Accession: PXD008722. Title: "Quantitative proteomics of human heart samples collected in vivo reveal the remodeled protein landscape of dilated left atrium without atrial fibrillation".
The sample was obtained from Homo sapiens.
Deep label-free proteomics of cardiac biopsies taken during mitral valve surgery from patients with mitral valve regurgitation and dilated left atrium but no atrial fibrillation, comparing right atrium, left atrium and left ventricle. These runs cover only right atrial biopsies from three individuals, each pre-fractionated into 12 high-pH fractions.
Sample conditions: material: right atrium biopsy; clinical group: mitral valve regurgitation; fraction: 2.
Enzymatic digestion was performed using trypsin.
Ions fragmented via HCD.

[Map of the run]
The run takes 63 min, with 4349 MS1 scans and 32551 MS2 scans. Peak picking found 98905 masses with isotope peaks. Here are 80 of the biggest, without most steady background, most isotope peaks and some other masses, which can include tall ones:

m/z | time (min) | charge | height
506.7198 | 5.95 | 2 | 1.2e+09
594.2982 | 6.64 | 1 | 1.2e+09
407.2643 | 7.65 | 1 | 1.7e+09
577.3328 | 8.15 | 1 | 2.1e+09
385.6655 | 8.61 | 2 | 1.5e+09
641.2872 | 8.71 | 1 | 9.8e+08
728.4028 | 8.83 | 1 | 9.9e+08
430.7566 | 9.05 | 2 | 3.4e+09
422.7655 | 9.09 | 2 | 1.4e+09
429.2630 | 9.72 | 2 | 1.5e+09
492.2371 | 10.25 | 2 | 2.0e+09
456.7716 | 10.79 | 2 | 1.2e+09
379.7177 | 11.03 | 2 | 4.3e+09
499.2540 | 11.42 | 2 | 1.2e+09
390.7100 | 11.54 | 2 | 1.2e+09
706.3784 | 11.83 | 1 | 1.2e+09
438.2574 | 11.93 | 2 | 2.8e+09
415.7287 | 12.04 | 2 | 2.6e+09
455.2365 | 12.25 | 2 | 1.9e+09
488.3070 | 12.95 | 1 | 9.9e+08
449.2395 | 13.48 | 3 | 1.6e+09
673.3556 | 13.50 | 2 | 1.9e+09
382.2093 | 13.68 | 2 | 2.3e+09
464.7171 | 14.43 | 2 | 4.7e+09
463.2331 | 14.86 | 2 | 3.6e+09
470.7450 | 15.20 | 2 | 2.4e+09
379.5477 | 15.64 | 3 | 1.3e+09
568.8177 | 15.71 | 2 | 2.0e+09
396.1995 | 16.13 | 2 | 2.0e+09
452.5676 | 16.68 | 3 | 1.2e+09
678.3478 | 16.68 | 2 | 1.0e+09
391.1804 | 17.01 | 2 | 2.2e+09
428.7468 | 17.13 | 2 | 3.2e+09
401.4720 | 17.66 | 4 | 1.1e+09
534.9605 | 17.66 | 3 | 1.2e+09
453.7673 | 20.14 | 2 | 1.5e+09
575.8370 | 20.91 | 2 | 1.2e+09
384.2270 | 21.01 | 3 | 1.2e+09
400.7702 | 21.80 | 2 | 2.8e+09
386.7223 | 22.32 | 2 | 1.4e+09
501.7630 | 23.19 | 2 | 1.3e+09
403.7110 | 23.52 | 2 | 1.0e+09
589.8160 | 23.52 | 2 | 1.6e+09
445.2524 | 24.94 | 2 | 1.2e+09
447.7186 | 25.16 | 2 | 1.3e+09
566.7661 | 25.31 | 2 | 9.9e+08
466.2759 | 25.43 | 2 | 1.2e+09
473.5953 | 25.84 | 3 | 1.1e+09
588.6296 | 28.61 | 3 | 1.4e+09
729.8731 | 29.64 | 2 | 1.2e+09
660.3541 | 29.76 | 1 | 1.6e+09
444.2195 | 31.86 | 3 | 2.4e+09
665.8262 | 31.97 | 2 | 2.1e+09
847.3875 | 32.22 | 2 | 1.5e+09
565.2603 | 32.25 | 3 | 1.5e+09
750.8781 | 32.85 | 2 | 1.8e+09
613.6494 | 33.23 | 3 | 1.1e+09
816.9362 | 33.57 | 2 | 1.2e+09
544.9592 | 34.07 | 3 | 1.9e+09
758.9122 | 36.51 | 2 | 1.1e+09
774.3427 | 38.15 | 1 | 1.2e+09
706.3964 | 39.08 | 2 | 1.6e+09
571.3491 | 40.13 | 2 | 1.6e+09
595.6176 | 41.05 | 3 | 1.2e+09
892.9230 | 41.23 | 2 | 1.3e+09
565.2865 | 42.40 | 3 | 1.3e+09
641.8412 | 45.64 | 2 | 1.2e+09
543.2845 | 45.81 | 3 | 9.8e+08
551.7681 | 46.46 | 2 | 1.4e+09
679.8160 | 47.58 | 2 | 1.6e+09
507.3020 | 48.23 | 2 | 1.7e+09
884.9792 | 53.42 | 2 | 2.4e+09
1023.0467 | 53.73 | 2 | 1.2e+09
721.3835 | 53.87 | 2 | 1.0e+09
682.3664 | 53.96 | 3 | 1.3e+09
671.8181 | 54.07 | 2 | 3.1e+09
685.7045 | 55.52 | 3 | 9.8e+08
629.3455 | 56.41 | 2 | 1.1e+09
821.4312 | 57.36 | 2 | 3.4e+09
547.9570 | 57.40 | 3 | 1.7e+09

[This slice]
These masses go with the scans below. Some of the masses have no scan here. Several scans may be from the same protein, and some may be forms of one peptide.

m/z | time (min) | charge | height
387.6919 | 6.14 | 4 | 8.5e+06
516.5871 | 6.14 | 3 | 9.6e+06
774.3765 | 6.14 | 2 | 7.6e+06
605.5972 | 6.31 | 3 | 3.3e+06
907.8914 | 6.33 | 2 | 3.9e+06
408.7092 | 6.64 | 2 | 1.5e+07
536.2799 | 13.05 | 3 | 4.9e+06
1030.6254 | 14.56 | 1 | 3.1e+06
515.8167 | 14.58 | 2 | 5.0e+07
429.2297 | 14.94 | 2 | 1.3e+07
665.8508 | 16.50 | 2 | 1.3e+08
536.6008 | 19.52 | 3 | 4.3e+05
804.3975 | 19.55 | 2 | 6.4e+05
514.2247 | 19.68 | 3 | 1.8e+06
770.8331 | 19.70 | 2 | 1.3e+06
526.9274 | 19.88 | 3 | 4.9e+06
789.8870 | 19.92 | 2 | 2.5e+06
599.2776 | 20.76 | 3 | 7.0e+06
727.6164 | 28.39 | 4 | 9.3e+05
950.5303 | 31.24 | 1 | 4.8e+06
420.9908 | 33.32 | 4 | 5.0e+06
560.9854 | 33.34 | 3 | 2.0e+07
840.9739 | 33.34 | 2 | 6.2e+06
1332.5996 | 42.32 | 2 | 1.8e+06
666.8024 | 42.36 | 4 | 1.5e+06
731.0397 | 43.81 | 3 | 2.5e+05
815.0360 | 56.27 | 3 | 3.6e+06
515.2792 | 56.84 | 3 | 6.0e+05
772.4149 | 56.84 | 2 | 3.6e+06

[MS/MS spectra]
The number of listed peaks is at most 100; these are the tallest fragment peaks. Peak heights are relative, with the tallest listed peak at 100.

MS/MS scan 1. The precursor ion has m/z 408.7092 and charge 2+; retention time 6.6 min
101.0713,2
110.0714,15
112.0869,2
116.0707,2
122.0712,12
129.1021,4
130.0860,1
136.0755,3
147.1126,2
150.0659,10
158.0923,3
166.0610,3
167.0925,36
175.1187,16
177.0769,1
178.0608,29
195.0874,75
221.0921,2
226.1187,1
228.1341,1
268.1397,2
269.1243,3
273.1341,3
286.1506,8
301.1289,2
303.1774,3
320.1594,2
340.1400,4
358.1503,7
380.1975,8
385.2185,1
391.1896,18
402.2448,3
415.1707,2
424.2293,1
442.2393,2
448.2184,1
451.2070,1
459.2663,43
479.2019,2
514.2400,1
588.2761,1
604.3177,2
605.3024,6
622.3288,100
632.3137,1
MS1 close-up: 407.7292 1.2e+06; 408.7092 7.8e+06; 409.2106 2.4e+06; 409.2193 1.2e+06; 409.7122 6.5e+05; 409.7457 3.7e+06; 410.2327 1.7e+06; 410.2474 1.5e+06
Assigned peaks: y1 +R = 175.1187; y2 +Q = 303.1774; y3 +V = 402.2448; y4 +G = 459.2663; y5 +Y = 622.3288; y6^2+ +H = 380.1975; b2 +GH = 195.0874; b3 +Y = 358.1503; b4 +G = 415.1707; b5 +V = 514.2400; y1-17 = 158.0923; y2-17 = 286.1506; y3-17 = 385.2185; y4-17 = 442.2393; y5-17 = 605.3024; b2-18 = 177.0769; b3-18 = 340.1400; a2 = 167.0925; internal-YG = 221.0921; internal-VQ = 228.1341; internal-HY-28 = 273.1341; internal-HY = 301.1289; internal-YGV = 320.1594; internal-YGVQ = 448.2184; immonium Q = 101.0713; immonium H = 110.0714; immonium R-17 = 112.0869; immonium Y = 136.0755
ID: GHYGVQR (99%)

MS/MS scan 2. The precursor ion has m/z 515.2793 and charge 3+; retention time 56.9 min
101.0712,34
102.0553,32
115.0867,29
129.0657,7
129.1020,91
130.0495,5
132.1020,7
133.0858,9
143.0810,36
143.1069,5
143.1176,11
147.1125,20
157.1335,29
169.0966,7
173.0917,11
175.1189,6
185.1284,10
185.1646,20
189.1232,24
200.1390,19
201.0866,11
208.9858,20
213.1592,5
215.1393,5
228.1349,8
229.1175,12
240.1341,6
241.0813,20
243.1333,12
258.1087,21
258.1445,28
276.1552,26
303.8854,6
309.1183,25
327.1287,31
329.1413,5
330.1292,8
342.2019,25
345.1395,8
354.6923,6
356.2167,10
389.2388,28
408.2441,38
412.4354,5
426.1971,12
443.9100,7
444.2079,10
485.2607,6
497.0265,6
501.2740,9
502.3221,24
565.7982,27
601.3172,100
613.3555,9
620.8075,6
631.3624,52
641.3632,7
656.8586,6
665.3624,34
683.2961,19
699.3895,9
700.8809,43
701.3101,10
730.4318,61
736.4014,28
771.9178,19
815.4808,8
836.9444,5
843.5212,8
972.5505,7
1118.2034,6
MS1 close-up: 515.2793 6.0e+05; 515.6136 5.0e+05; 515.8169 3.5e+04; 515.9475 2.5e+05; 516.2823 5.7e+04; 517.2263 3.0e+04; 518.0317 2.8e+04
Assigned peaks: y1 +K = 147.1125; y2 +E = 276.1552; y3 +I = 389.2388; y4 +L = 502.3221; y5 +E = 631.3624; y6 +V = 730.4318; y7 +L = 843.5212; y8 +E = 972.5505; b3 +ESQ = 345.1395; b4 +V = 444.2079; b6 +QE = 701.3101; y1-18 = 129.1020; y2-18 = 258.1445; y5-18 = 613.3555; b3-18 = 327.1287; b4-18 = 426.1971; b6-18 = 683.2961; a1 = 102.0553; internal-ELV = 342.2019; internal-ELI = 356.2167; internal-ELIE = 485.2607; immonium Q = 101.0712
ID: ESQVQELVELIEK (98%)

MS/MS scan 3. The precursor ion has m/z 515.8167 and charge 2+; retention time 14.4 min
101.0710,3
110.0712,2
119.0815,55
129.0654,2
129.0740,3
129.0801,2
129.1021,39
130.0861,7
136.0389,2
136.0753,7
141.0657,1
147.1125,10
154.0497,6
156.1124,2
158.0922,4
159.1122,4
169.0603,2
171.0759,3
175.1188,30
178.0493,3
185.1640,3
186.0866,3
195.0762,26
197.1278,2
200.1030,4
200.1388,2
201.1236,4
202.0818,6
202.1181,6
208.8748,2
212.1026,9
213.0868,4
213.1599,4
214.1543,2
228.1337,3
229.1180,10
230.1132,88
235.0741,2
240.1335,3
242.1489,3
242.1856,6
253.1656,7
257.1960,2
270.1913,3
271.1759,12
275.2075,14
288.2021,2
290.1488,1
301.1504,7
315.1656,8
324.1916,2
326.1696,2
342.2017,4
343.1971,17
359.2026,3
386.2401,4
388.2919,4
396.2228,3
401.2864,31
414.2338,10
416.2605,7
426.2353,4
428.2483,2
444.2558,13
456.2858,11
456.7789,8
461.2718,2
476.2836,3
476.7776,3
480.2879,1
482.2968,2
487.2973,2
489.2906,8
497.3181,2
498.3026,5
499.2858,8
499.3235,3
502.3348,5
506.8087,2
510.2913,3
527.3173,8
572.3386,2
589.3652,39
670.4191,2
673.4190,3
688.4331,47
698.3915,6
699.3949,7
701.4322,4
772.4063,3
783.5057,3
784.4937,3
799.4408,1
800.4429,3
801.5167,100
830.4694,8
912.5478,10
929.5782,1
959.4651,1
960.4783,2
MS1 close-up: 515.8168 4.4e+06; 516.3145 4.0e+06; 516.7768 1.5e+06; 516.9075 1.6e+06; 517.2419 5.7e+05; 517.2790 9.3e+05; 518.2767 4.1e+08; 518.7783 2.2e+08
Assigned peaks: y1 +K = 147.1125; y2 +K = 275.2075; y3 +L = 388.2919; y4 +N = 502.3348; y5 +S = 589.3652; y6 +V = 688.4331; y7 +L = 801.5167; y8 +Q = 929.5782; b2 +TQ = 230.1132; b3 +L = 343.1971; y1-18 = 129.1021; y1-17 = 130.0861; y2-18 = 257.1960; y5-17 = 572.3386; y6-18 = 670.4191; y7-18 = 783.5057; y7-17 = 784.4937; y8-17 = 912.5478; y8-18^2+ = 456.2858; y8-17^2+ = 456.7789; b2-18 = 212.1026; b2-17 = 213.0868; b3-17 = 326.1696; a2 = 202.1181; precursor-18^2+ = 506.8087; internal-LV-28 = 185.1640; internal-NL-28 = 200.1388; internal-SN = 202.0818; internal-LV = 213.1599; internal-QL-28 = 214.1543; internal-NL = 228.1337; internal-QL = 242.1489; internal-LK = 242.1856; internal-VSN = 301.1504; internal-SNL = 315.1656; internal-LVSN = 414.2338; internal-QLVS = 428.2483; immonium Q = 101.0710
ID: TQLVSNLKK (99%)

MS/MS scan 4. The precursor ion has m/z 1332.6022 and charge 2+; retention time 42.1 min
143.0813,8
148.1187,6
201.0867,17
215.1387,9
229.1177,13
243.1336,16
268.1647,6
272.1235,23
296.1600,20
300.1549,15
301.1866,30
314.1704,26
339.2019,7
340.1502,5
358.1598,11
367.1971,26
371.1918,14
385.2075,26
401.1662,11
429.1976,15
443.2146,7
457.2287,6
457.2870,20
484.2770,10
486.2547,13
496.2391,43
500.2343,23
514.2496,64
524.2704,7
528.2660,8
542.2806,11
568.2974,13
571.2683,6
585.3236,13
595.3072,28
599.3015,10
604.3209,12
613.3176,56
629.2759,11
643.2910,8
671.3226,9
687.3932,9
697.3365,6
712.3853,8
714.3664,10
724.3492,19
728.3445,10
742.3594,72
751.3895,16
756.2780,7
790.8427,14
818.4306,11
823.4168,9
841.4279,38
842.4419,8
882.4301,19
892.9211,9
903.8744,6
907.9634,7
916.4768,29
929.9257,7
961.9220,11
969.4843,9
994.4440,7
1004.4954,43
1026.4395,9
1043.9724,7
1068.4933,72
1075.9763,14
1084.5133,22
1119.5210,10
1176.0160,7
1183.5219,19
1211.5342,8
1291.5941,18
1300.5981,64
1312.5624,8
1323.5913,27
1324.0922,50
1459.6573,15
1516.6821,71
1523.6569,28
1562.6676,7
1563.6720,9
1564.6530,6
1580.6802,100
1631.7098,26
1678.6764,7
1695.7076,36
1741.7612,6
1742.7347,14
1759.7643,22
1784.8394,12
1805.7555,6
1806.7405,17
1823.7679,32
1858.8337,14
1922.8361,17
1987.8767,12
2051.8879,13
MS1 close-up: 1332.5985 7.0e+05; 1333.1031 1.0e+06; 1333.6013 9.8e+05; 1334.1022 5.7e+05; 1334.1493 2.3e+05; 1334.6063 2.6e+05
Assigned peaks: y3 +PGK = 301.1866; y4 +R = 457.2870; y5 +M(+15.99) = 604.3209; y6 +F = 751.3895; y7 +M = 882.4301; y9 +GE = 1068.4933; y10 +D = 1183.5219; y11 +E = 1312.5624; y13 +PN = 1523.6569; y14 +G = 1580.6802; y14^2+ = 790.8427; y15 +D = 1695.7076; y16 +Q = 1823.7679; y17 +V = 1922.8361; y17^2+ = 961.9220; y18 +E = 2051.8879; y18^2+ = 1026.4395; y19^2+ +V = 1075.9763; y21^2+ +AE = 1176.0160; y22^2+ +A = 1211.5342; b2 +EL = 243.1336; b3 +A = 314.1704; b4 +A = 385.2075; b5 +E = 514.2496; b6 +V = 613.3176; b7 +E = 742.3594; b8 +V = 841.4279; b9 +Q = 969.4843; b10 +D = 1084.5133; y6-64 = 687.3932; y7-64 = 818.4306; y8-17 = 994.4440; y9-64 = 1004.4954; y10-64 = 1119.5210; y13-64 = 1459.6573; y14-64 = 1516.6821; y14-18 = 1562.6676; y15-64 = 1631.7098; y15-17 = 1678.6764; y16-64 = 1759.7643; y16-18 = 1805.7555; y16-17 = 1806.7405; y16-17^2+ = 903.8744; y17-64 = 1858.8337; y17-64^2+ = 929.9257; y18-64 = 1987.8767; y19-64^2+ = 1043.9724; b3-18 = 296.1600; b4-18 = 367.1971; b5-18 = 496.2391; b6-18 = 595.3072; b7-18 = 724.3492; b8-18 = 823.4168; a2 = 215.1387; a5 = 486.2547; a6 = 585.3236; a7 = 714.3664; precursor-64^2+ = 1300.5981; precursor-18^2+ = 1323.5913; precursor-17^2+ = 1324.0922; internal-AA = 143.0813; internal-AE = 201.0867; internal-EV = 229.1177; internal-AAE = 272.1235; internal-AEV = 300.1549; internal-EVE-18 = 340.1502; internal-EVE = 358.1598; internal-AAEV = 371.1918; internal-AEVE = 429.1976; internal-EVEV = 457.2287; y14-18 13C = 1563.6720
ID: ELAAEVEVQDGPNEDGEMFM(+15.99)RPGK (99%)

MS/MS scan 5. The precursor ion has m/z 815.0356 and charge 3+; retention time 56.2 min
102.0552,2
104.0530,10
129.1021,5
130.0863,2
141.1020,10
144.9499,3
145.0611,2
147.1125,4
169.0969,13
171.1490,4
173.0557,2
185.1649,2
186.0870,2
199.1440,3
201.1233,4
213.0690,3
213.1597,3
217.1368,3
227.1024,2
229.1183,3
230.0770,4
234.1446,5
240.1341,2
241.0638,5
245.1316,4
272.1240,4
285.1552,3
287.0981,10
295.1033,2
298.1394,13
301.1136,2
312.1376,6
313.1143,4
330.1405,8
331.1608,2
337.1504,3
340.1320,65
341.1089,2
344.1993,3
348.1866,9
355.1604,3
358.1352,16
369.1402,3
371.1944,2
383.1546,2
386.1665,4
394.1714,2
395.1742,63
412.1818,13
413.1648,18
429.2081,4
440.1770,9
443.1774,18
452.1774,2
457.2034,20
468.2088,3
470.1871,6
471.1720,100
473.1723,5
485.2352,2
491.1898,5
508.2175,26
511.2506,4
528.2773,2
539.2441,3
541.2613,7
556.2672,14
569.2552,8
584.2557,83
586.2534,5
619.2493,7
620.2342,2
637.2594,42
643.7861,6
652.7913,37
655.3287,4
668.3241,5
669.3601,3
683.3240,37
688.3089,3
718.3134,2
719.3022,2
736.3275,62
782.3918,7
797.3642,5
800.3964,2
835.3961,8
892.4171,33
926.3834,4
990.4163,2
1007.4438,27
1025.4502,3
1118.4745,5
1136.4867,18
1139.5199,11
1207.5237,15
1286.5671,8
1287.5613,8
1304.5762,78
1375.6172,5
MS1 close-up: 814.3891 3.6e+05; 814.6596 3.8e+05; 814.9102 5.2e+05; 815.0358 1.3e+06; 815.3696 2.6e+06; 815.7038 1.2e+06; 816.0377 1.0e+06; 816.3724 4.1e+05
Assigned peaks: y1 +K = 147.1125; y2 +S = 234.1446; y3 +N = 348.1866; y4 +C(+57.02) = 508.2175; y5 +E = 637.2594; y6 +V = 736.3275; y7 +V = 835.3961; y8 +G = 892.4171; y9 +D = 1007.4438; y10 +E = 1136.4867; y11 +A = 1207.5237; y12 +P = 1304.5762; y12^2+ = 652.7913; y13 +A = 1375.6172; y13^2+ = 688.3089; b2 +C(+39.99)P = 241.0638; b3 +V = 340.1320; b4 +M = 471.1720; b5 +L = 584.2557; b6 +V = 683.3240; b7 +V = 782.3918; b11 = 1139.5199; y1-18 = 129.1021; y1-17 = 130.0863; y3-17 = 331.1608; y4-17 = 491.1898; y5-18 = 619.2493; y5-17 = 620.2342; y6-18 = 718.3134; y6-17 = 719.3022; y9-17 = 990.4163; y10-18 = 1118.4745; y12-18 = 1286.5671; y12-18^2+ = 643.7861; a2 = 213.0690; a3 = 312.1376; a4 = 443.1774; a6 = 655.3287; internal-AP-28 = 141.1020; internal-GD-28 = 145.0611; internal-AP = 169.0969; internal-VV-28 = 171.1490; internal-GD = 173.0557; internal-LV-28 = 185.1649; internal-NA = 186.0870; internal-VV = 199.1440; internal-VE-28 = 201.1233; internal-LV = 213.1597; internal-ML-28 = 217.1368; internal-VE = 229.1183; internal-DN = 230.0770; internal-APA = 240.1341; internal-ML = 245.1316; internal-VGD = 272.1240; internal-GDN = 287.0981; internal-PAE = 298.1394; internal-DNA = 301.1136; internal-VML = 344.1993; internal-GDNA = 358.1352; internal-VVGD = 371.1944; internal-VGDN = 386.1665; internal-PAED = 413.1648; internal-PAEDG = 470.1871; internal-PAEDGV = 569.2552; immonium E = 102.0552; immonium M = 104.0530; y12-18 13C = 1287.5613
ID: C(+39.99)PVMLVVGDNAPAEDGVVEC(+57.02)NSK (75%)

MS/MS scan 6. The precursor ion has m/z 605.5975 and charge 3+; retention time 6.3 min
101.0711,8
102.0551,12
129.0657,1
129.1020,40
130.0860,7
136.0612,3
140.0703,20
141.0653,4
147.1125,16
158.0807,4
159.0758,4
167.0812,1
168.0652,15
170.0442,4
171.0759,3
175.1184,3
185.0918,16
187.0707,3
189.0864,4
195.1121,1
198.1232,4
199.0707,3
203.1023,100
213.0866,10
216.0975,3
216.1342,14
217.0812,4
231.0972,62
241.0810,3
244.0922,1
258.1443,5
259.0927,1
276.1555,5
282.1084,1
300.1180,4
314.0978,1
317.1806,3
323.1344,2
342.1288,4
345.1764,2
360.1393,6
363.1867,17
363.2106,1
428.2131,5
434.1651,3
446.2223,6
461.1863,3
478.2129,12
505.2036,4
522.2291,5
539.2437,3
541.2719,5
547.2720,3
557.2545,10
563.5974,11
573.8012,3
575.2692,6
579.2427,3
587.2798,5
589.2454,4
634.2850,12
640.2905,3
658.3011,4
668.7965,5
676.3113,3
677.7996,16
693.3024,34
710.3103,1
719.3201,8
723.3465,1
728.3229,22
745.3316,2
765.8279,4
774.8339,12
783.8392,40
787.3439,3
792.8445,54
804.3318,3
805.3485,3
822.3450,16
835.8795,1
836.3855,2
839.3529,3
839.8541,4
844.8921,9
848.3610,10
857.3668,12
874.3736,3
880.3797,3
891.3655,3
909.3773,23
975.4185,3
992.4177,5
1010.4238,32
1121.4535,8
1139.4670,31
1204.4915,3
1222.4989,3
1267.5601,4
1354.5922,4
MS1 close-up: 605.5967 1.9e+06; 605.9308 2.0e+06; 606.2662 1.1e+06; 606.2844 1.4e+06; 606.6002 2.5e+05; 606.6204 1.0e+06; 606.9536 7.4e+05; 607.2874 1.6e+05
Assigned peaks: y1 +K = 147.1125; y2 +E = 276.1555; y3 +S = 363.1867; y4 +D = 478.2129; y6 +SQ = 693.3024; y7 +E = 822.3450; y8 +S = 909.3773; y9 +T = 1010.4238; y10 +E = 1139.4670; y11 +K = 1267.5601; y11^2+ = 634.2850; y12 +S = 1354.5922; y12^2+ = 677.7996; y13^2+ +T = 728.3229; y14^2+ +E = 792.8445; y15^2+ +E = 857.3668; b2 +TE = 231.0972; b3 +E = 360.1393; b4 +T = 461.1863; b6 +SK = 676.3113; b7 +E = 805.3485; y1-18 = 129.1020; y1-17 = 130.0860; y2-18 = 258.1443; y3-18 = 345.1764; y5-17 = 589.2454; y7-18 = 804.3318; y8-18 = 891.3655; y9-18 = 992.4177; y10-18 = 1121.4535; y12-18^2+ = 668.7965; y13-18^2+ = 719.3201; y14-18^2+ = 783.8392; y15-18^2+ = 848.3610; b2-18 = 213.0866; b3-18 = 342.1288; b6-18 = 658.3011; b7-18 = 787.3439; b9-18 = 975.4185; a2 = 203.1023; internal-TS-18 = 171.0759; internal-TS = 189.0864; internal-SK-18 = 198.1232; internal-SE-18 = 199.0707; internal-SQ = 216.0975; internal-SK = 216.1342; internal-SE = 217.0812; internal-EE-18 = 241.0810; internal-QD = 244.0922; internal-EE = 259.0927; internal-TSK = 317.1806; internal-ETSK = 446.2223; immonium Q = 101.0711; immonium E = 102.0551
ID: TEETSKETSESQDSEK (99%)

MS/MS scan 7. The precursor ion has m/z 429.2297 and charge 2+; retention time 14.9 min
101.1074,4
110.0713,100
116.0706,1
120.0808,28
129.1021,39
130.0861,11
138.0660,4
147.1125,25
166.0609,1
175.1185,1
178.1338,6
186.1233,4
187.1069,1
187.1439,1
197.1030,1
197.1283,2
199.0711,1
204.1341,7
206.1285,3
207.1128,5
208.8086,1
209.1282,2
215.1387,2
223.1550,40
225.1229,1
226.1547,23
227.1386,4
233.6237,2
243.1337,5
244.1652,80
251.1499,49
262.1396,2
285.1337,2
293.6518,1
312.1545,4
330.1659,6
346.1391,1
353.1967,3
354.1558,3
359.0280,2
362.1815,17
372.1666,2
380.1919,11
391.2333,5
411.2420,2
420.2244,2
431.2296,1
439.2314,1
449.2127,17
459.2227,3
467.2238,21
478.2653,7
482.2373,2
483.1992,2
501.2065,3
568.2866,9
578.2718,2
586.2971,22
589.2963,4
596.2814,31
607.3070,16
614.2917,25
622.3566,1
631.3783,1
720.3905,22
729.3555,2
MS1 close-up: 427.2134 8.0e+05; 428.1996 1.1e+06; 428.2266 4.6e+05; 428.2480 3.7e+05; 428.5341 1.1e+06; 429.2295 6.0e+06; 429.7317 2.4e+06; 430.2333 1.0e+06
Assigned peaks: y1 +K = 147.1125; y2 +P = 244.1652; y3 +F = 391.2333; y4 +S = 478.2653; y5 +E = 607.3070; y6 +L = 720.3905; b2 +HL = 251.1499; b3 +E = 380.1919; b4 +S = 467.2238; b5 +F = 614.2917; y1-18 = 129.1021; y1-17 = 130.0861; y2-18 = 226.1547; y2-17 = 227.1386; y5-18 = 589.2963; b3-18 = 362.1815; b4-18 = 449.2127; b5-18 = 596.2814; a2 = 223.1550; a4 = 439.2314; a5 = 586.2971; precursor-18^2+ = 420.2244; internal-LE-28 = 215.1387; internal-LE-18 = 225.1229; internal-LE = 243.1337; internal-LES-18 = 312.1545; internal-LES = 330.1659; immonium K = 101.1074; immonium H = 110.0713; immonium F = 120.0808
ID: HLESFPK (99%)

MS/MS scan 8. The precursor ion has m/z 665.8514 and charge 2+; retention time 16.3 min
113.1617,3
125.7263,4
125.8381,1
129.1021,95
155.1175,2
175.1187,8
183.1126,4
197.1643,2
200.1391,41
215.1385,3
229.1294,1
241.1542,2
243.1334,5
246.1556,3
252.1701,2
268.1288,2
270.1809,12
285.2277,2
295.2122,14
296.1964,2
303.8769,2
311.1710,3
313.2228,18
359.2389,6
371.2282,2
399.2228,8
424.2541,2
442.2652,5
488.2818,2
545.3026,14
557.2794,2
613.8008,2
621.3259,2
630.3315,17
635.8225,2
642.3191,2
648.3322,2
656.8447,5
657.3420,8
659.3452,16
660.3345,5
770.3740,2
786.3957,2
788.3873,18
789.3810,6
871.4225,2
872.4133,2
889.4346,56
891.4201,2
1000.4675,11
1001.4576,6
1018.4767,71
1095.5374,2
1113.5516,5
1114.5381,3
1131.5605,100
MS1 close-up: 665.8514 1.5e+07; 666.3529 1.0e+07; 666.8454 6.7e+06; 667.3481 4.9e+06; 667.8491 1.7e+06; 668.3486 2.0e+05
Assigned peaks: y1 +R = 175.1187; y2 +A = 246.1556; y8 = 889.4346; y9 +E = 1018.4767; y10 +L = 1131.5605; y11^2+ +K = 630.3315; b2 +AK = 200.1391; b3 +L = 313.2228; b4 +E = 442.2652; y2-17 = 229.1294; y8-18 = 871.4225; y8-17 = 872.4133; y9-18 = 1000.4675; y9-17 = 1001.4576; y10-18 = 1113.5516; y10-17 = 1114.5381; y10-18^2+ = 557.2794; y11-18^2+ = 621.3259; b2-17 = 183.1126; b3-18 = 295.2122; b3-17 = 296.1964; b4-18 = 424.2541; a3 = 285.2277; precursor-18^2+ = 656.8447; precursor-17^2+ = 657.3420; internal-LE-28 = 215.1385; internal-LE = 243.1334; internal-KLE = 371.2282
ID: AKLEDKVEDGAR (75%)

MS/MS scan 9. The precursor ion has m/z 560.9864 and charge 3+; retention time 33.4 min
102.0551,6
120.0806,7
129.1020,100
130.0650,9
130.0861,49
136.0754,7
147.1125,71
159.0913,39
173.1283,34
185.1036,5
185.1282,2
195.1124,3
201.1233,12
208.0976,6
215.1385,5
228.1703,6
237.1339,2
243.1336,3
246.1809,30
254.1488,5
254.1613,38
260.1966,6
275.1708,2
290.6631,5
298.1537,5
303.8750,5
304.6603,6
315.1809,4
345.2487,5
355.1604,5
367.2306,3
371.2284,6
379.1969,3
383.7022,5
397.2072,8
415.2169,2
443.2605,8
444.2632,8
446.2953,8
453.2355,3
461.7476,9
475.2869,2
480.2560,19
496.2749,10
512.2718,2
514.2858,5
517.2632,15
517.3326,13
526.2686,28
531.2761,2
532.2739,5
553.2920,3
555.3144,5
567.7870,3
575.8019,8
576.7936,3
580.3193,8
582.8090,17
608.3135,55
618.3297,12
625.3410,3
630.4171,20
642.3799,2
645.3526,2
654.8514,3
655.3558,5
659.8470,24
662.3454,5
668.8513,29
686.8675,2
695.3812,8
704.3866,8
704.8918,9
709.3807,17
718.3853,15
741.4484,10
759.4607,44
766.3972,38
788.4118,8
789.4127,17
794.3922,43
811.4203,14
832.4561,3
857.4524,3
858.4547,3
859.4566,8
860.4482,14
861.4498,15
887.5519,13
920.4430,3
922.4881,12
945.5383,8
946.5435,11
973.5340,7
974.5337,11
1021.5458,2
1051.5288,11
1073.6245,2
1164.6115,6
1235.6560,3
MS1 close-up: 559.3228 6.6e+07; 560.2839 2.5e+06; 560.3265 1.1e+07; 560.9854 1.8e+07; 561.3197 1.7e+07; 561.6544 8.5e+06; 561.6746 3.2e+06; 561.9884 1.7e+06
Assigned peaks: y1 +K = 147.1125; y2 +V = 246.1809; y3 +V = 345.2487; y3^2+ = 173.1283; y4 +T = 446.2953; y5 +A = 517.3326; y6 +I = 630.4171; y7 +E = 759.4607; y8 +K = 887.5519; y9 +W = 1073.6245; b2 +PR = 254.1613; b4 +PE = 480.2560; b5 +Q = 608.3135; b5^2+ = 304.6603; b6 +W = 794.3922; b7 +K = 922.4881; b7^2+ = 461.7476; b8 +E = 1051.5288; b8^2+ = 526.2686; b9 +I = 1164.6115; b9^2+ = 582.8090; b10 +A = 1235.6560; b10^2+ = 618.3297; b11^2+ +T = 668.8513; b12^2+ +V = 718.3853; y1-18 = 129.1020; y1-17 = 130.0861; y2-18 = 228.1703; y4-17^2+ = 215.1385; y7-18 = 741.4484; y7-18^2+ = 371.2284; b2-17 = 237.1339; b7-17^2+ = 453.2355; b8-18^2+ = 517.2632; b11-18^2+ = 659.8470; b12-18^2+ = 709.3807; a5 = 580.3193; a6 = 766.3972; precursor-17^3+ = 555.3144; internal-IA = 185.1282; internal-TV = 201.1233; internal-EI = 243.1336; internal-WK = 315.1809; internal-PEQ = 355.1604; internal-EIAT = 415.2169; immonium E = 102.0551; immonium W = 159.0913
ID: PRPEQWKEIATVVK (99%)

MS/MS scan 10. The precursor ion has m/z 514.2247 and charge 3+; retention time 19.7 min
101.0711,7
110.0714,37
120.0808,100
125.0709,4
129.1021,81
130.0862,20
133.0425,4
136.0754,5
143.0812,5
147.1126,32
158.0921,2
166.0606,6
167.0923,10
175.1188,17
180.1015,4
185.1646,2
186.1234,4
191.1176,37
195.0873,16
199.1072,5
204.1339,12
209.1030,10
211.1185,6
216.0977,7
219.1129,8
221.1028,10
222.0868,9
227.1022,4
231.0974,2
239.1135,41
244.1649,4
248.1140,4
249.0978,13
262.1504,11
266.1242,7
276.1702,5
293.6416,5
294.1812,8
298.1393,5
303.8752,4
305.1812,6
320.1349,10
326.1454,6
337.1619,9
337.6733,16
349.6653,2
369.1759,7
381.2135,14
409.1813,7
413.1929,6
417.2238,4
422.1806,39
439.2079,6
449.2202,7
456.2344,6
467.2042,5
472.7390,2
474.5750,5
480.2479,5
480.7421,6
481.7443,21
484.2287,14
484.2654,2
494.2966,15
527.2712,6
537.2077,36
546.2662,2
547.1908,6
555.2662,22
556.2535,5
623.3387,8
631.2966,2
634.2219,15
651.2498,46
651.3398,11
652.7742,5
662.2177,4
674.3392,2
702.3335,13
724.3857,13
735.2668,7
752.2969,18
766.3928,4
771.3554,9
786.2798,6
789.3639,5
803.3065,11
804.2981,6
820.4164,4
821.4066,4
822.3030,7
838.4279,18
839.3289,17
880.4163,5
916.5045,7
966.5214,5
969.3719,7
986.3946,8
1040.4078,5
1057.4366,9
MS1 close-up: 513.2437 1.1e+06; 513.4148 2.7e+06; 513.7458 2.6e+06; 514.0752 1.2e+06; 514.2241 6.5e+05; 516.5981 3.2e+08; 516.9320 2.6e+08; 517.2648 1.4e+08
Assigned peaks: y1 +R = 175.1188; y2 +S = 262.1504; y3 +C(+57.02) = 422.1806; y4 +D = 537.2077; y5 +N = 651.2498; y6 +T = 752.2969; y7 +S = 839.3289; y8 +F = 986.3946; y9 +A = 1057.4366; b2 +AF = 219.1129; b4 +QH = 484.2287; b5 +A = 555.2662; b6 +F = 702.3335; b7 +S = 789.3639; y1-17 = 158.0921; y5-17 = 634.2219; y6-17 = 735.2668; y7-17 = 822.3030; y8-17 = 969.3719; y9-17 = 1040.4078; y11-18^2+ = 652.7742; b4-17 = 467.2042; b7-18 = 771.3554; a2 = 191.1176; a4 = 456.2344; a5 = 527.2712; a6 = 674.3392; internal-HA = 209.1030; internal-TN = 216.0977; internal-QH = 266.1242; internal-QHA = 337.1619; internal-FQH = 413.1929; immonium Q = 101.0711; immonium H = 110.0714; immonium F = 120.0808; immonium C(cam) = 133.0425
ID: AFQHAFSTNDC(+57.02)SR (99%)

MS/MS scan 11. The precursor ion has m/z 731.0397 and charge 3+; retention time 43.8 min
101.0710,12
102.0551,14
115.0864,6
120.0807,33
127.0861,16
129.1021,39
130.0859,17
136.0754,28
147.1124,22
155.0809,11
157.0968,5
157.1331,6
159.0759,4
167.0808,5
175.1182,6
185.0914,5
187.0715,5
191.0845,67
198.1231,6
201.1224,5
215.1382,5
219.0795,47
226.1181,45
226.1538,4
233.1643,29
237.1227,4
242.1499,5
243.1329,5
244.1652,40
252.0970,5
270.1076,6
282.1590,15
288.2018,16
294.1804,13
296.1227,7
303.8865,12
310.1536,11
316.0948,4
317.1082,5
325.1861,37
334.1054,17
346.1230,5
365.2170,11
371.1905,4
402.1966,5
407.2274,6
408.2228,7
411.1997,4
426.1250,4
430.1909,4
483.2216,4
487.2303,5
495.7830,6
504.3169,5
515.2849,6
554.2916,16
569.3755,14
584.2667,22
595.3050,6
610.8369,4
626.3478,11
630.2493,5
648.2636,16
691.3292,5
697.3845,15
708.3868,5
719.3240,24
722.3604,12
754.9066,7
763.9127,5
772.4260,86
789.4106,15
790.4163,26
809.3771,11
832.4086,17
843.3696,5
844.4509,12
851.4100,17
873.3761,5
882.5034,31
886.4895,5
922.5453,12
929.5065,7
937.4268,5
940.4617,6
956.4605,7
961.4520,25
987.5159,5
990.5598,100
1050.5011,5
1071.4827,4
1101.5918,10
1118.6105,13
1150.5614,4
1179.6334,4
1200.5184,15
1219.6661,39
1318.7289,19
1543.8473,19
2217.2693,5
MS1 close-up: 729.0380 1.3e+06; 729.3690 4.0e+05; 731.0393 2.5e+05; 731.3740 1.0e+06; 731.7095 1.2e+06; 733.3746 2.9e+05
Assigned peaks: y1 +K = 147.1124; y2 +F = 294.1804; y3 +A = 365.2170; y5 +TE = 595.3050; y6 +L = 708.3868; y9 +PGK = 990.5598; y9^2+ = 495.7830; y10 +Q = 1118.6105; y11 +T = 1219.6661; y12 +V = 1318.7289; y14 +PQ = 1543.8473; y14^2+ = 772.4260; y18^2+ = 929.5065; b2 +M(+15.99)A = 219.0795; b3 +D = 334.1054; b7 = 648.2636; b9 +PQ = 873.3761; y1-18 = 129.1021; y1-17 = 130.0859; y10-17 = 1101.5918; y14-17^2+ = 763.9127; b2-64 = 155.0809; b3-64 = 270.1076; b3-18 = 316.0948; b7-64 = 584.2667; b7-18 = 630.2493; b9-64 = 809.3771; b19-18^2+ = 940.4617; a2 = 191.0845; internal-AD-28 = 159.0759; internal-AD = 187.0715; internal-PQ-28 = 198.1231; internal-VT = 201.1224; internal-LT = 215.1382; internal-PQ = 226.1181; internal-DSGG = 317.1082; internal-PQV = 325.1861; internal-PQVTQ = 554.2916; internal-PGKLTE = 626.3478; immonium Q = 101.0710; immonium E = 102.0551; immonium F = 120.0807
ID: M(+15.99)ADSGGLPQVTQPGKLTEAFK (99%)

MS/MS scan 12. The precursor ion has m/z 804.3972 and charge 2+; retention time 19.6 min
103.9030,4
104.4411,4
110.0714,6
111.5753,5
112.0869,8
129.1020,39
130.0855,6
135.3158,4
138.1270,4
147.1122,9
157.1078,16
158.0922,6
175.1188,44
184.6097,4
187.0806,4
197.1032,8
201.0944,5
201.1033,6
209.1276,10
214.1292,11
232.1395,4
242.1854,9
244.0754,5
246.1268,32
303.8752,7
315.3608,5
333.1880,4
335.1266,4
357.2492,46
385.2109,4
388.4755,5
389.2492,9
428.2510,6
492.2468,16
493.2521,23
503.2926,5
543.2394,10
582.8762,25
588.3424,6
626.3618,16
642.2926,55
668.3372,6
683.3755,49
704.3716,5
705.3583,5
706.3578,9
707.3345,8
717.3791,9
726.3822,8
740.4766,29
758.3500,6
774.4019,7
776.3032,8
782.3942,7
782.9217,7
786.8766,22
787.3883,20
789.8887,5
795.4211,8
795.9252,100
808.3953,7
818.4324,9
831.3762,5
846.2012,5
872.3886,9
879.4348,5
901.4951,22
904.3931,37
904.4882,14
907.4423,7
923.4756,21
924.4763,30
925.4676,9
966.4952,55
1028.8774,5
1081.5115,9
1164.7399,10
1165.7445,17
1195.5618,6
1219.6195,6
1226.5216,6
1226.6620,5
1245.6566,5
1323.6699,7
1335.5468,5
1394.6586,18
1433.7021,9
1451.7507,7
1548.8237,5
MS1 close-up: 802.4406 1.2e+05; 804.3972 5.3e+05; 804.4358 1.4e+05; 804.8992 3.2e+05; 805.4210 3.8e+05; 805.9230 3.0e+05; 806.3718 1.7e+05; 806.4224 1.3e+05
Assigned peaks: y1 +R = 175.1188; y2 +G = 232.1395; y5 +TVA = 503.2926; y9 = 966.4952; y10 +D = 1081.5115; y11 +N = 1195.5618; y14 +GAA = 1394.6586; b2 +GR = 214.1292; b7 = 642.2926; y1-18 = 157.1078; y1-17 = 158.0922; b2-17 = 197.1032; immonium R-17 = 112.0869
ID: GRGAANDSTQFTVAGR (90%)

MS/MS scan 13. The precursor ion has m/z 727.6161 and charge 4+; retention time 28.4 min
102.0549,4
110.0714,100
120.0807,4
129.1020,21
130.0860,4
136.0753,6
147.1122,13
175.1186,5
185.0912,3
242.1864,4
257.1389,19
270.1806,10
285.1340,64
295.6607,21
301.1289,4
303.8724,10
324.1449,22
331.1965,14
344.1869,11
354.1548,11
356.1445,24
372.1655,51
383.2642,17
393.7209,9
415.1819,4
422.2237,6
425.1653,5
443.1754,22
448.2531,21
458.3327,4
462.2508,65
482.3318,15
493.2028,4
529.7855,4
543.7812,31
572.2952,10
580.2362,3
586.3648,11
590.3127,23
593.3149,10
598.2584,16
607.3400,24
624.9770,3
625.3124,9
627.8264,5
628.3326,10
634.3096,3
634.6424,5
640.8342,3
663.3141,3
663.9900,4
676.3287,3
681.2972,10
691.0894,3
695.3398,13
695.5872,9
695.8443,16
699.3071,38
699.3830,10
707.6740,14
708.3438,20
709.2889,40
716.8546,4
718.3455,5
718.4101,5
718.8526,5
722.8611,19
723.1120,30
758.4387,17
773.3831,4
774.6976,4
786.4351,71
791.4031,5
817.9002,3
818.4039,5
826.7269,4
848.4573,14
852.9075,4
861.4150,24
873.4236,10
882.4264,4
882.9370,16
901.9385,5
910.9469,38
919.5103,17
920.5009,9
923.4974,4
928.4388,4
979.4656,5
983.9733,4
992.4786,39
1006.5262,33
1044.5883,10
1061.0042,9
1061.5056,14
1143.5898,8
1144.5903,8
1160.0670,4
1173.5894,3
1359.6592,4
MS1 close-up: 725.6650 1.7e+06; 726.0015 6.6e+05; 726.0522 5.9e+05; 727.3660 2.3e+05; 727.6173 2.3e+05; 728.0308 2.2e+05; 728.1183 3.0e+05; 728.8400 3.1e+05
Assigned peaks: y1 +K = 147.1122; y3 +PS = 331.1965; y5 +RV = 586.3648; y7 +FD = 848.4573; y9 +SA = 1006.5262; y10 +H = 1143.5898; y10^2+ = 572.2952; y12 +SE = 1359.6592; y15^2+ +SFQ = 861.4150; y16^2+ +V = 910.9469; y17^2+ +Y = 992.4786; y18^2+ +H = 1061.0042; y18^3+ = 707.6740; b3 +RHQ = 422.2237; b5 +PA = 590.3127; b5^2+ = 295.6607; b6^2+ +P = 344.1869; b7 +V = 786.4351; b7^2+ = 393.7209; b8 +H = 923.4974; b8^2+ = 462.2508; b9^2+ +Y = 543.7812; b10^2+ +V = 593.3149; b15^2+ = 882.4264; b16^3+ +H = 634.3096; b17^3+ +S = 663.3141; y1-18 = 129.1020; y1-17 = 130.0860; y15-17^2+ = 852.9075; y16-18^2+ = 901.9385; y17-17^2+ = 983.9733; b11-18^2+ = 627.8264; b15-18^2+ = 873.4236; a7 = 758.4387; precursor-18^4+ = 722.8611; precursor-17^4+ = 723.1120; internal-PS = 185.0912; internal-HY = 301.1289; immonium E = 102.0549; immonium H = 110.0714; immonium F = 120.0807; immonium Y = 136.0753; b11-18^2+ 13C = 628.3326; b16^3+ 13C = 634.6424; y18^2+ 13C = 1061.5056; y10 13C = 1144.5903
ID: RHQPAPVHYVSFQSEHSAFDRVPSK via the M+1 peak (99%)

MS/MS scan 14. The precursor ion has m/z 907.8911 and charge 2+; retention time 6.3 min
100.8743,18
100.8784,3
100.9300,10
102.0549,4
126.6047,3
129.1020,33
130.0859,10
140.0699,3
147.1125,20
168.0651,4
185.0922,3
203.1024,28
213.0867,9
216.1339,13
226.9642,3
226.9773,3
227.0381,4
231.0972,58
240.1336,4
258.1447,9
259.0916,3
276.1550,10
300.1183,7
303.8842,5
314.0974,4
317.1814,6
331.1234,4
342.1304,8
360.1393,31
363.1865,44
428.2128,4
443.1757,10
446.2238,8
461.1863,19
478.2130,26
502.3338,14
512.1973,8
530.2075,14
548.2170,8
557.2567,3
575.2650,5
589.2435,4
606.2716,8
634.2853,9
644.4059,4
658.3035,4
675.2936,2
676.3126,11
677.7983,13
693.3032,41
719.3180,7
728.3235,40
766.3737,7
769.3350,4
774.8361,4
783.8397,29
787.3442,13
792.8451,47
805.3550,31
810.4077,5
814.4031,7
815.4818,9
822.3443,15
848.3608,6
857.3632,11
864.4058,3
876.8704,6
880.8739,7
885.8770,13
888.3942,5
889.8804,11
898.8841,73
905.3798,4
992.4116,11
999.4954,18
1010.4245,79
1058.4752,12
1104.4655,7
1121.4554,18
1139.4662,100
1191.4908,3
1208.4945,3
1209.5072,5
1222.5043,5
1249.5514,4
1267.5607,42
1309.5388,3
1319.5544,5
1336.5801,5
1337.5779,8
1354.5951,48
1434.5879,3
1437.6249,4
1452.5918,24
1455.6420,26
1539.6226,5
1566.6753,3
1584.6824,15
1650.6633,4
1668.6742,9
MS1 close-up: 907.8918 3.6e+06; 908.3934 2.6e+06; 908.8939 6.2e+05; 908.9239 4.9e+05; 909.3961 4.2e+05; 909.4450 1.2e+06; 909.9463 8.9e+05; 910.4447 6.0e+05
The same neutral mass as scan 6, in a different charge state and at about the same time. Recurring here: that scan's y10, y11, y11^2+, y12, y12^2+, y13^2+, y14^2+ and y15^2+.
Assigned peaks: y1 +K = 147.1125; y2 +E = 276.1550; y3 +S = 363.1865; y4 +D = 478.2130; y5 +Q = 606.2716; y6 +S = 693.3032; y7 +E = 822.3443; y9 +TS = 1010.4245; y10 +E = 1139.4662; y11 +K = 1267.5607; y11^2+ = 634.2853; y12 +S = 1354.5951; y12^2+ = 677.7983; y13 +T = 1455.6420; y13^2+ = 728.3235; y14 +E = 1584.6824; y14^2+ = 792.8451; y15^2+ +E = 857.3632; b2 +TE = 231.0972; b3 +E = 360.1393; b4 +T = 461.1863; b5 +S = 548.2170; b6 +K = 676.3126; b7 +E = 805.3550; b11 = 1209.5072; b12 +Q = 1337.5779; b13 +D = 1452.5918; b14 +S = 1539.6226; b15 +E = 1668.6742; y1-18 = 129.1020; y1-17 = 130.0859; y2-18 = 258.1447; y5-17 = 589.2435; y6-18 = 675.2936; y9-18 = 992.4116; y10-18 = 1121.4554; y11-18 = 1249.5514; y12-18 = 1336.5801; y13-18 = 1437.6249; y13-18^2+ = 719.3180; y14-18 = 1566.6753; y14-18^2+ = 783.8397; y15-18^2+ = 848.3608; b2-18 = 213.0867; b3-18 = 342.1304; b4-18 = 443.1757; b5-18 = 530.2075; b6-18 = 658.3035; b7-18 = 787.3442; b8-18 = 888.3942; b10-18 = 1104.4655; b11-18 = 1191.4908; b12-18 = 1319.5544; b13-18 = 1434.5879; b15-18 = 1650.6633; a2 = 203.1024; precursor-18^2+ = 898.8841; internal-SK = 216.1339; internal-EE = 259.0916; internal-TSK = 317.1814; internal-SQD = 331.1234; internal-ETSK = 446.2238; immonium E = 102.0549
ID: TEETSKETSESQDSEK (99%)

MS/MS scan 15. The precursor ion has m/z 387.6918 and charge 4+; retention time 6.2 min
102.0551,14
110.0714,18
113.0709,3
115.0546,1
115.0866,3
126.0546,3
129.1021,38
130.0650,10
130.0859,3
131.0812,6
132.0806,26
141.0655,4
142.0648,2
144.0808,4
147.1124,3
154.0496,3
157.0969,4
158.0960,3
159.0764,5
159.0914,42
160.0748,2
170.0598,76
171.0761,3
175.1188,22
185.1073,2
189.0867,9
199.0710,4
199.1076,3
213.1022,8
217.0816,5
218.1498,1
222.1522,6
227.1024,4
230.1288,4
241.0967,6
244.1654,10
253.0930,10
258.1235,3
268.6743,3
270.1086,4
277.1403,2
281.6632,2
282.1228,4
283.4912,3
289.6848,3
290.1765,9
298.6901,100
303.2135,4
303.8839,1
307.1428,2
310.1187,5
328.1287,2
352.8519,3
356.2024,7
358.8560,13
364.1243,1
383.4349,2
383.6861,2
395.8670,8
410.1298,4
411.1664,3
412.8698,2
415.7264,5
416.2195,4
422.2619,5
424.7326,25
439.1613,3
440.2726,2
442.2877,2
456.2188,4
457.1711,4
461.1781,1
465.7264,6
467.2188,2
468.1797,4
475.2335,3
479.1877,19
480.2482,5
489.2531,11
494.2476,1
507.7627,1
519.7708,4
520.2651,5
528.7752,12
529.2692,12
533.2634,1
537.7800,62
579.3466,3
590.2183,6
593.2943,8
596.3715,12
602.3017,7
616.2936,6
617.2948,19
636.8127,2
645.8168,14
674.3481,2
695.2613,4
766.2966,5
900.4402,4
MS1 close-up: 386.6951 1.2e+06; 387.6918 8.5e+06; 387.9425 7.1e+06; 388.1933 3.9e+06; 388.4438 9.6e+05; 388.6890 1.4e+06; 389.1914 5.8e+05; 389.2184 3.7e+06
Assigned peaks: y1 +R = 175.1188; y2 +K = 303.2135; y4 +HR = 596.3715; y4^2+ = 298.6901; y5^2+ +D = 356.2024; y6^2+ +H = 424.7326; y6^3+ = 283.4912; y7^2+ +E = 489.2531; y8^2+ +P = 537.7800; y8^3+ = 358.8560; y9^2+ +E = 602.3017; y10^2+ +S = 645.8168; b2 +WA = 258.1235; y3-17 = 442.2877; y4-17 = 579.3466; y4-17^2+ = 290.1765; y6-18^2+ = 415.7264; y6-17^2+ = 416.2195; y7-18^2+ = 480.2482; y8-18^2+ = 528.7752; y8-17^2+ = 529.2692; y9-18^2+ = 593.2943; y10-18^2+ = 636.8127; a2 = 230.1288; precursor-17^4+ = 383.4349; internal-AS-28 = 131.0812; internal-AS-18 = 141.0655; internal-AS = 159.0764; internal-SE-28 = 189.0867; internal-SE-18 = 199.0710; internal-EP-28 = 199.1076; internal-SE = 217.0816; internal-EP = 227.1024; internal-HD = 253.0930; internal-HRK = 422.2619; internal-PEHD = 479.1877; immonium E = 102.0551; immonium H = 110.0714; immonium W = 159.0914; precursor-17^4+ 13C = 383.6861
ID: WASEPEHDHRKR (99%)

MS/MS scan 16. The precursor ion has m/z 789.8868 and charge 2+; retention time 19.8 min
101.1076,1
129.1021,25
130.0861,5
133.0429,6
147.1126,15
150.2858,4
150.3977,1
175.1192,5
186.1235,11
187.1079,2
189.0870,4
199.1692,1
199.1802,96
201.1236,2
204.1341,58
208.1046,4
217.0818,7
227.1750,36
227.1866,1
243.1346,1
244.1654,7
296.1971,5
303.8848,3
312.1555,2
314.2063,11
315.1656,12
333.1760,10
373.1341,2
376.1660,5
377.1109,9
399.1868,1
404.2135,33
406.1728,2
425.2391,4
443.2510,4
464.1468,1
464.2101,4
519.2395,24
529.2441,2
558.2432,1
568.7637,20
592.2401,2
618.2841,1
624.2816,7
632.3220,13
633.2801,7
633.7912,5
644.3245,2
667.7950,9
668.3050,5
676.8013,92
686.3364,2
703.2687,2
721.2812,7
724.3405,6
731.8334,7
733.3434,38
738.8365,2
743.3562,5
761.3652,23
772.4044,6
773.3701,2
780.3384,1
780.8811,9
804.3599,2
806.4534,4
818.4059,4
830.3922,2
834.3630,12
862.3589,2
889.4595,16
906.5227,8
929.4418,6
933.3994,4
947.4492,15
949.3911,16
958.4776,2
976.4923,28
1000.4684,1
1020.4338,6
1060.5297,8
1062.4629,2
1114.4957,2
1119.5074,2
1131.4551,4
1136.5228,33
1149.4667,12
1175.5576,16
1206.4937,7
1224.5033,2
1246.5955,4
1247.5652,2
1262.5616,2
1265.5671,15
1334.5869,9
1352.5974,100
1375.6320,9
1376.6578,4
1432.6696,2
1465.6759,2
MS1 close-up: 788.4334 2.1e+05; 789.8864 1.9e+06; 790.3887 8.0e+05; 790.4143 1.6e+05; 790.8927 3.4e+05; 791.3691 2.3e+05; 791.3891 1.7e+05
Assigned peaks: y1 +K = 147.1126; y2 +G = 204.1341; y3 +E = 333.1760; y4 +A = 404.2135; y5 +D = 519.2395; y6 +I = 632.3220; y7 +E = 761.3652; y8 +K = 889.4595; y9 +S = 976.4923; y10 +C(+57.02) = 1136.5228; y10^2+ = 568.7637; y11 +E = 1265.5671; y11^2+ = 633.2801; y12 +S = 1352.5974; y12^2+ = 676.8013; y13 +I = 1465.6759; y13^2+ = 733.3434; b2 +II = 227.1750; b3 +S = 314.2063; b4 +E = 443.2510; b7 +C(+57.02)SK = 818.4059; b8 +E = 947.4492; b9 +I = 1060.5297; b10 +D = 1175.5576; b11 +A = 1246.5955; b12 +E = 1375.6320; b13 +G = 1432.6696; y1-18 = 129.1021; y1-17 = 130.0861; y2-18 = 186.1235; y2-17 = 187.1079; y3-18 = 315.1656; y7-18 = 743.3562; y9-18 = 958.4776; y11-18 = 1247.5652; y11-18^2+ = 624.2816; y12-18 = 1334.5869; y12-18^2+ = 667.7950; y13-18^2+ = 724.3405; b3-18 = 296.1971; b4-18 = 425.2391; b8-18 = 929.4418; a2 = 199.1802; precursor-18^2+ = 780.8811; internal-SE-28 = 189.0870; internal-IS = 201.1236; internal-SE = 217.0818; internal-EI = 243.1346; internal-DAEG = 373.1341; internal-C(+57.02)SK = 376.1660; internal-SEC(+57.02) = 377.1109; internal-SEC(+57.02)S = 464.1468; immonium K = 101.1076; immonium C(cam) = 133.0429
ID: IISEC(+57.02)SKEIDAEGK (99%)

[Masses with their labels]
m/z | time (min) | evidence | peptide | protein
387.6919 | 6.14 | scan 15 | WASEPEHDHRKR | CYC1
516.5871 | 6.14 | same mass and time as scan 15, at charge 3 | WASEPEHDHRKR | CYC1
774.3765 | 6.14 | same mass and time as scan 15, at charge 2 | WASEPEHDHRKR | CYC1
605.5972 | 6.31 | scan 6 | TEETSKETSESQDSEK | MRPS31
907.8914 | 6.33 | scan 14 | TEETSKETSESQDSEK | MRPS31
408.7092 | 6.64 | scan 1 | GHYGVQR | IGFBP7
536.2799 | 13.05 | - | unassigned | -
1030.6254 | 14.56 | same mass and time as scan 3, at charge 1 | TQLVSNLKK | GOT2
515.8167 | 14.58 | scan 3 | TQLVSNLKK | GOT2
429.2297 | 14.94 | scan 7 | HLESFPK | MRPS31
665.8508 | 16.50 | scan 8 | AKLEDKVEDGAR (uncertain) | -
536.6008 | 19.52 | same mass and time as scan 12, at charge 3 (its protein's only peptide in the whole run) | GRGAANDSTQFTVAGR | SVIL (rests on one peptide)
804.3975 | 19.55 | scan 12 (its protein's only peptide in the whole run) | GRGAANDSTQFTVAGR | SVIL (rests on one peptide)
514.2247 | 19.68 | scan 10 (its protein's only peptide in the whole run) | AFQHAFSTNDC(+57.02)SR | FBXO45 (rests on one peptide)
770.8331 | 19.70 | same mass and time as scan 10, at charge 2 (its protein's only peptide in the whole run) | AFQHAFSTNDC(+57.02)SR | FBXO45 (rests on one peptide)
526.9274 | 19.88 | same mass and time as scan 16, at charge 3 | IISEC(+57.02)SKEIDAEGK | TOMM70
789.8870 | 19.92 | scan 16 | IISEC(+57.02)SKEIDAEGK | TOMM70
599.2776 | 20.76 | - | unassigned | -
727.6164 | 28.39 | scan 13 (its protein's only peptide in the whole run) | RHQPAPVHYVSFQSEHSAFDRVPSK via the M+1 peak | SVIL (rests on one peptide)
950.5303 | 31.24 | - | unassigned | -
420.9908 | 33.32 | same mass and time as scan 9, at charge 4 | PRPEQWKEIATVVK | GOT2
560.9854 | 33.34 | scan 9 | PRPEQWKEIATVVK | GOT2
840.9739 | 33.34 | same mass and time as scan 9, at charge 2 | PRPEQWKEIATVVK | GOT2
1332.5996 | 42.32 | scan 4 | ELAAEVEVQDGPNEDGEMFM(+15.99)RPGK | CYC1
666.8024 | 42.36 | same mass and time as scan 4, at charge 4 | ELAAEVEVQDGPNEDGEMFM(+15.99)RPGK | CYC1
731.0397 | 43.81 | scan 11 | M(+15.99)ADSGGLPQVTQPGKLTEAFK | NDRG4 (or a close relative)
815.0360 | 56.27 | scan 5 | C(+39.99)PVMLVVGDNAPAEDGVVEC(+57.02)NSK (uncertain) | NDRG4 (or a close relative), if the peptide is right
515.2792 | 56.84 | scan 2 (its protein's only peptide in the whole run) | ESQVQELVELIEK | GIMAP7 (rests on one peptide)
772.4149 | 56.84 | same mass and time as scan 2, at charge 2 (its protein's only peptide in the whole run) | ESQVQELVELIEK | GIMAP7 (rests on one peptide)

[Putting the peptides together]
- Scans 3 and 9: 2 peptides of Aspartate aminotransferase, mitochondrial (GOT2, P00505). These scans cover residues 221-234 and 356-364 of its 430 residues.
- Scans 4 and 15: 2 peptides of Cytochrome c1, heme protein, mitochondrial (CYC1, P08574). These scans cover residues 147-170 and 276-287 of its 325 residues.
- Scans 6, 7 and 14: 2 peptides of Small ribosomal subunit protein mS31 (MRPS31, Q92665). These scans cover residues 77-92 and 337-343 of its 395 residues.
- Scans 12 and 13: 2 peptides of Supervillin (SVIL, O95425). These scans cover residues 331-355 and 1202-1217 of its 2214 residues.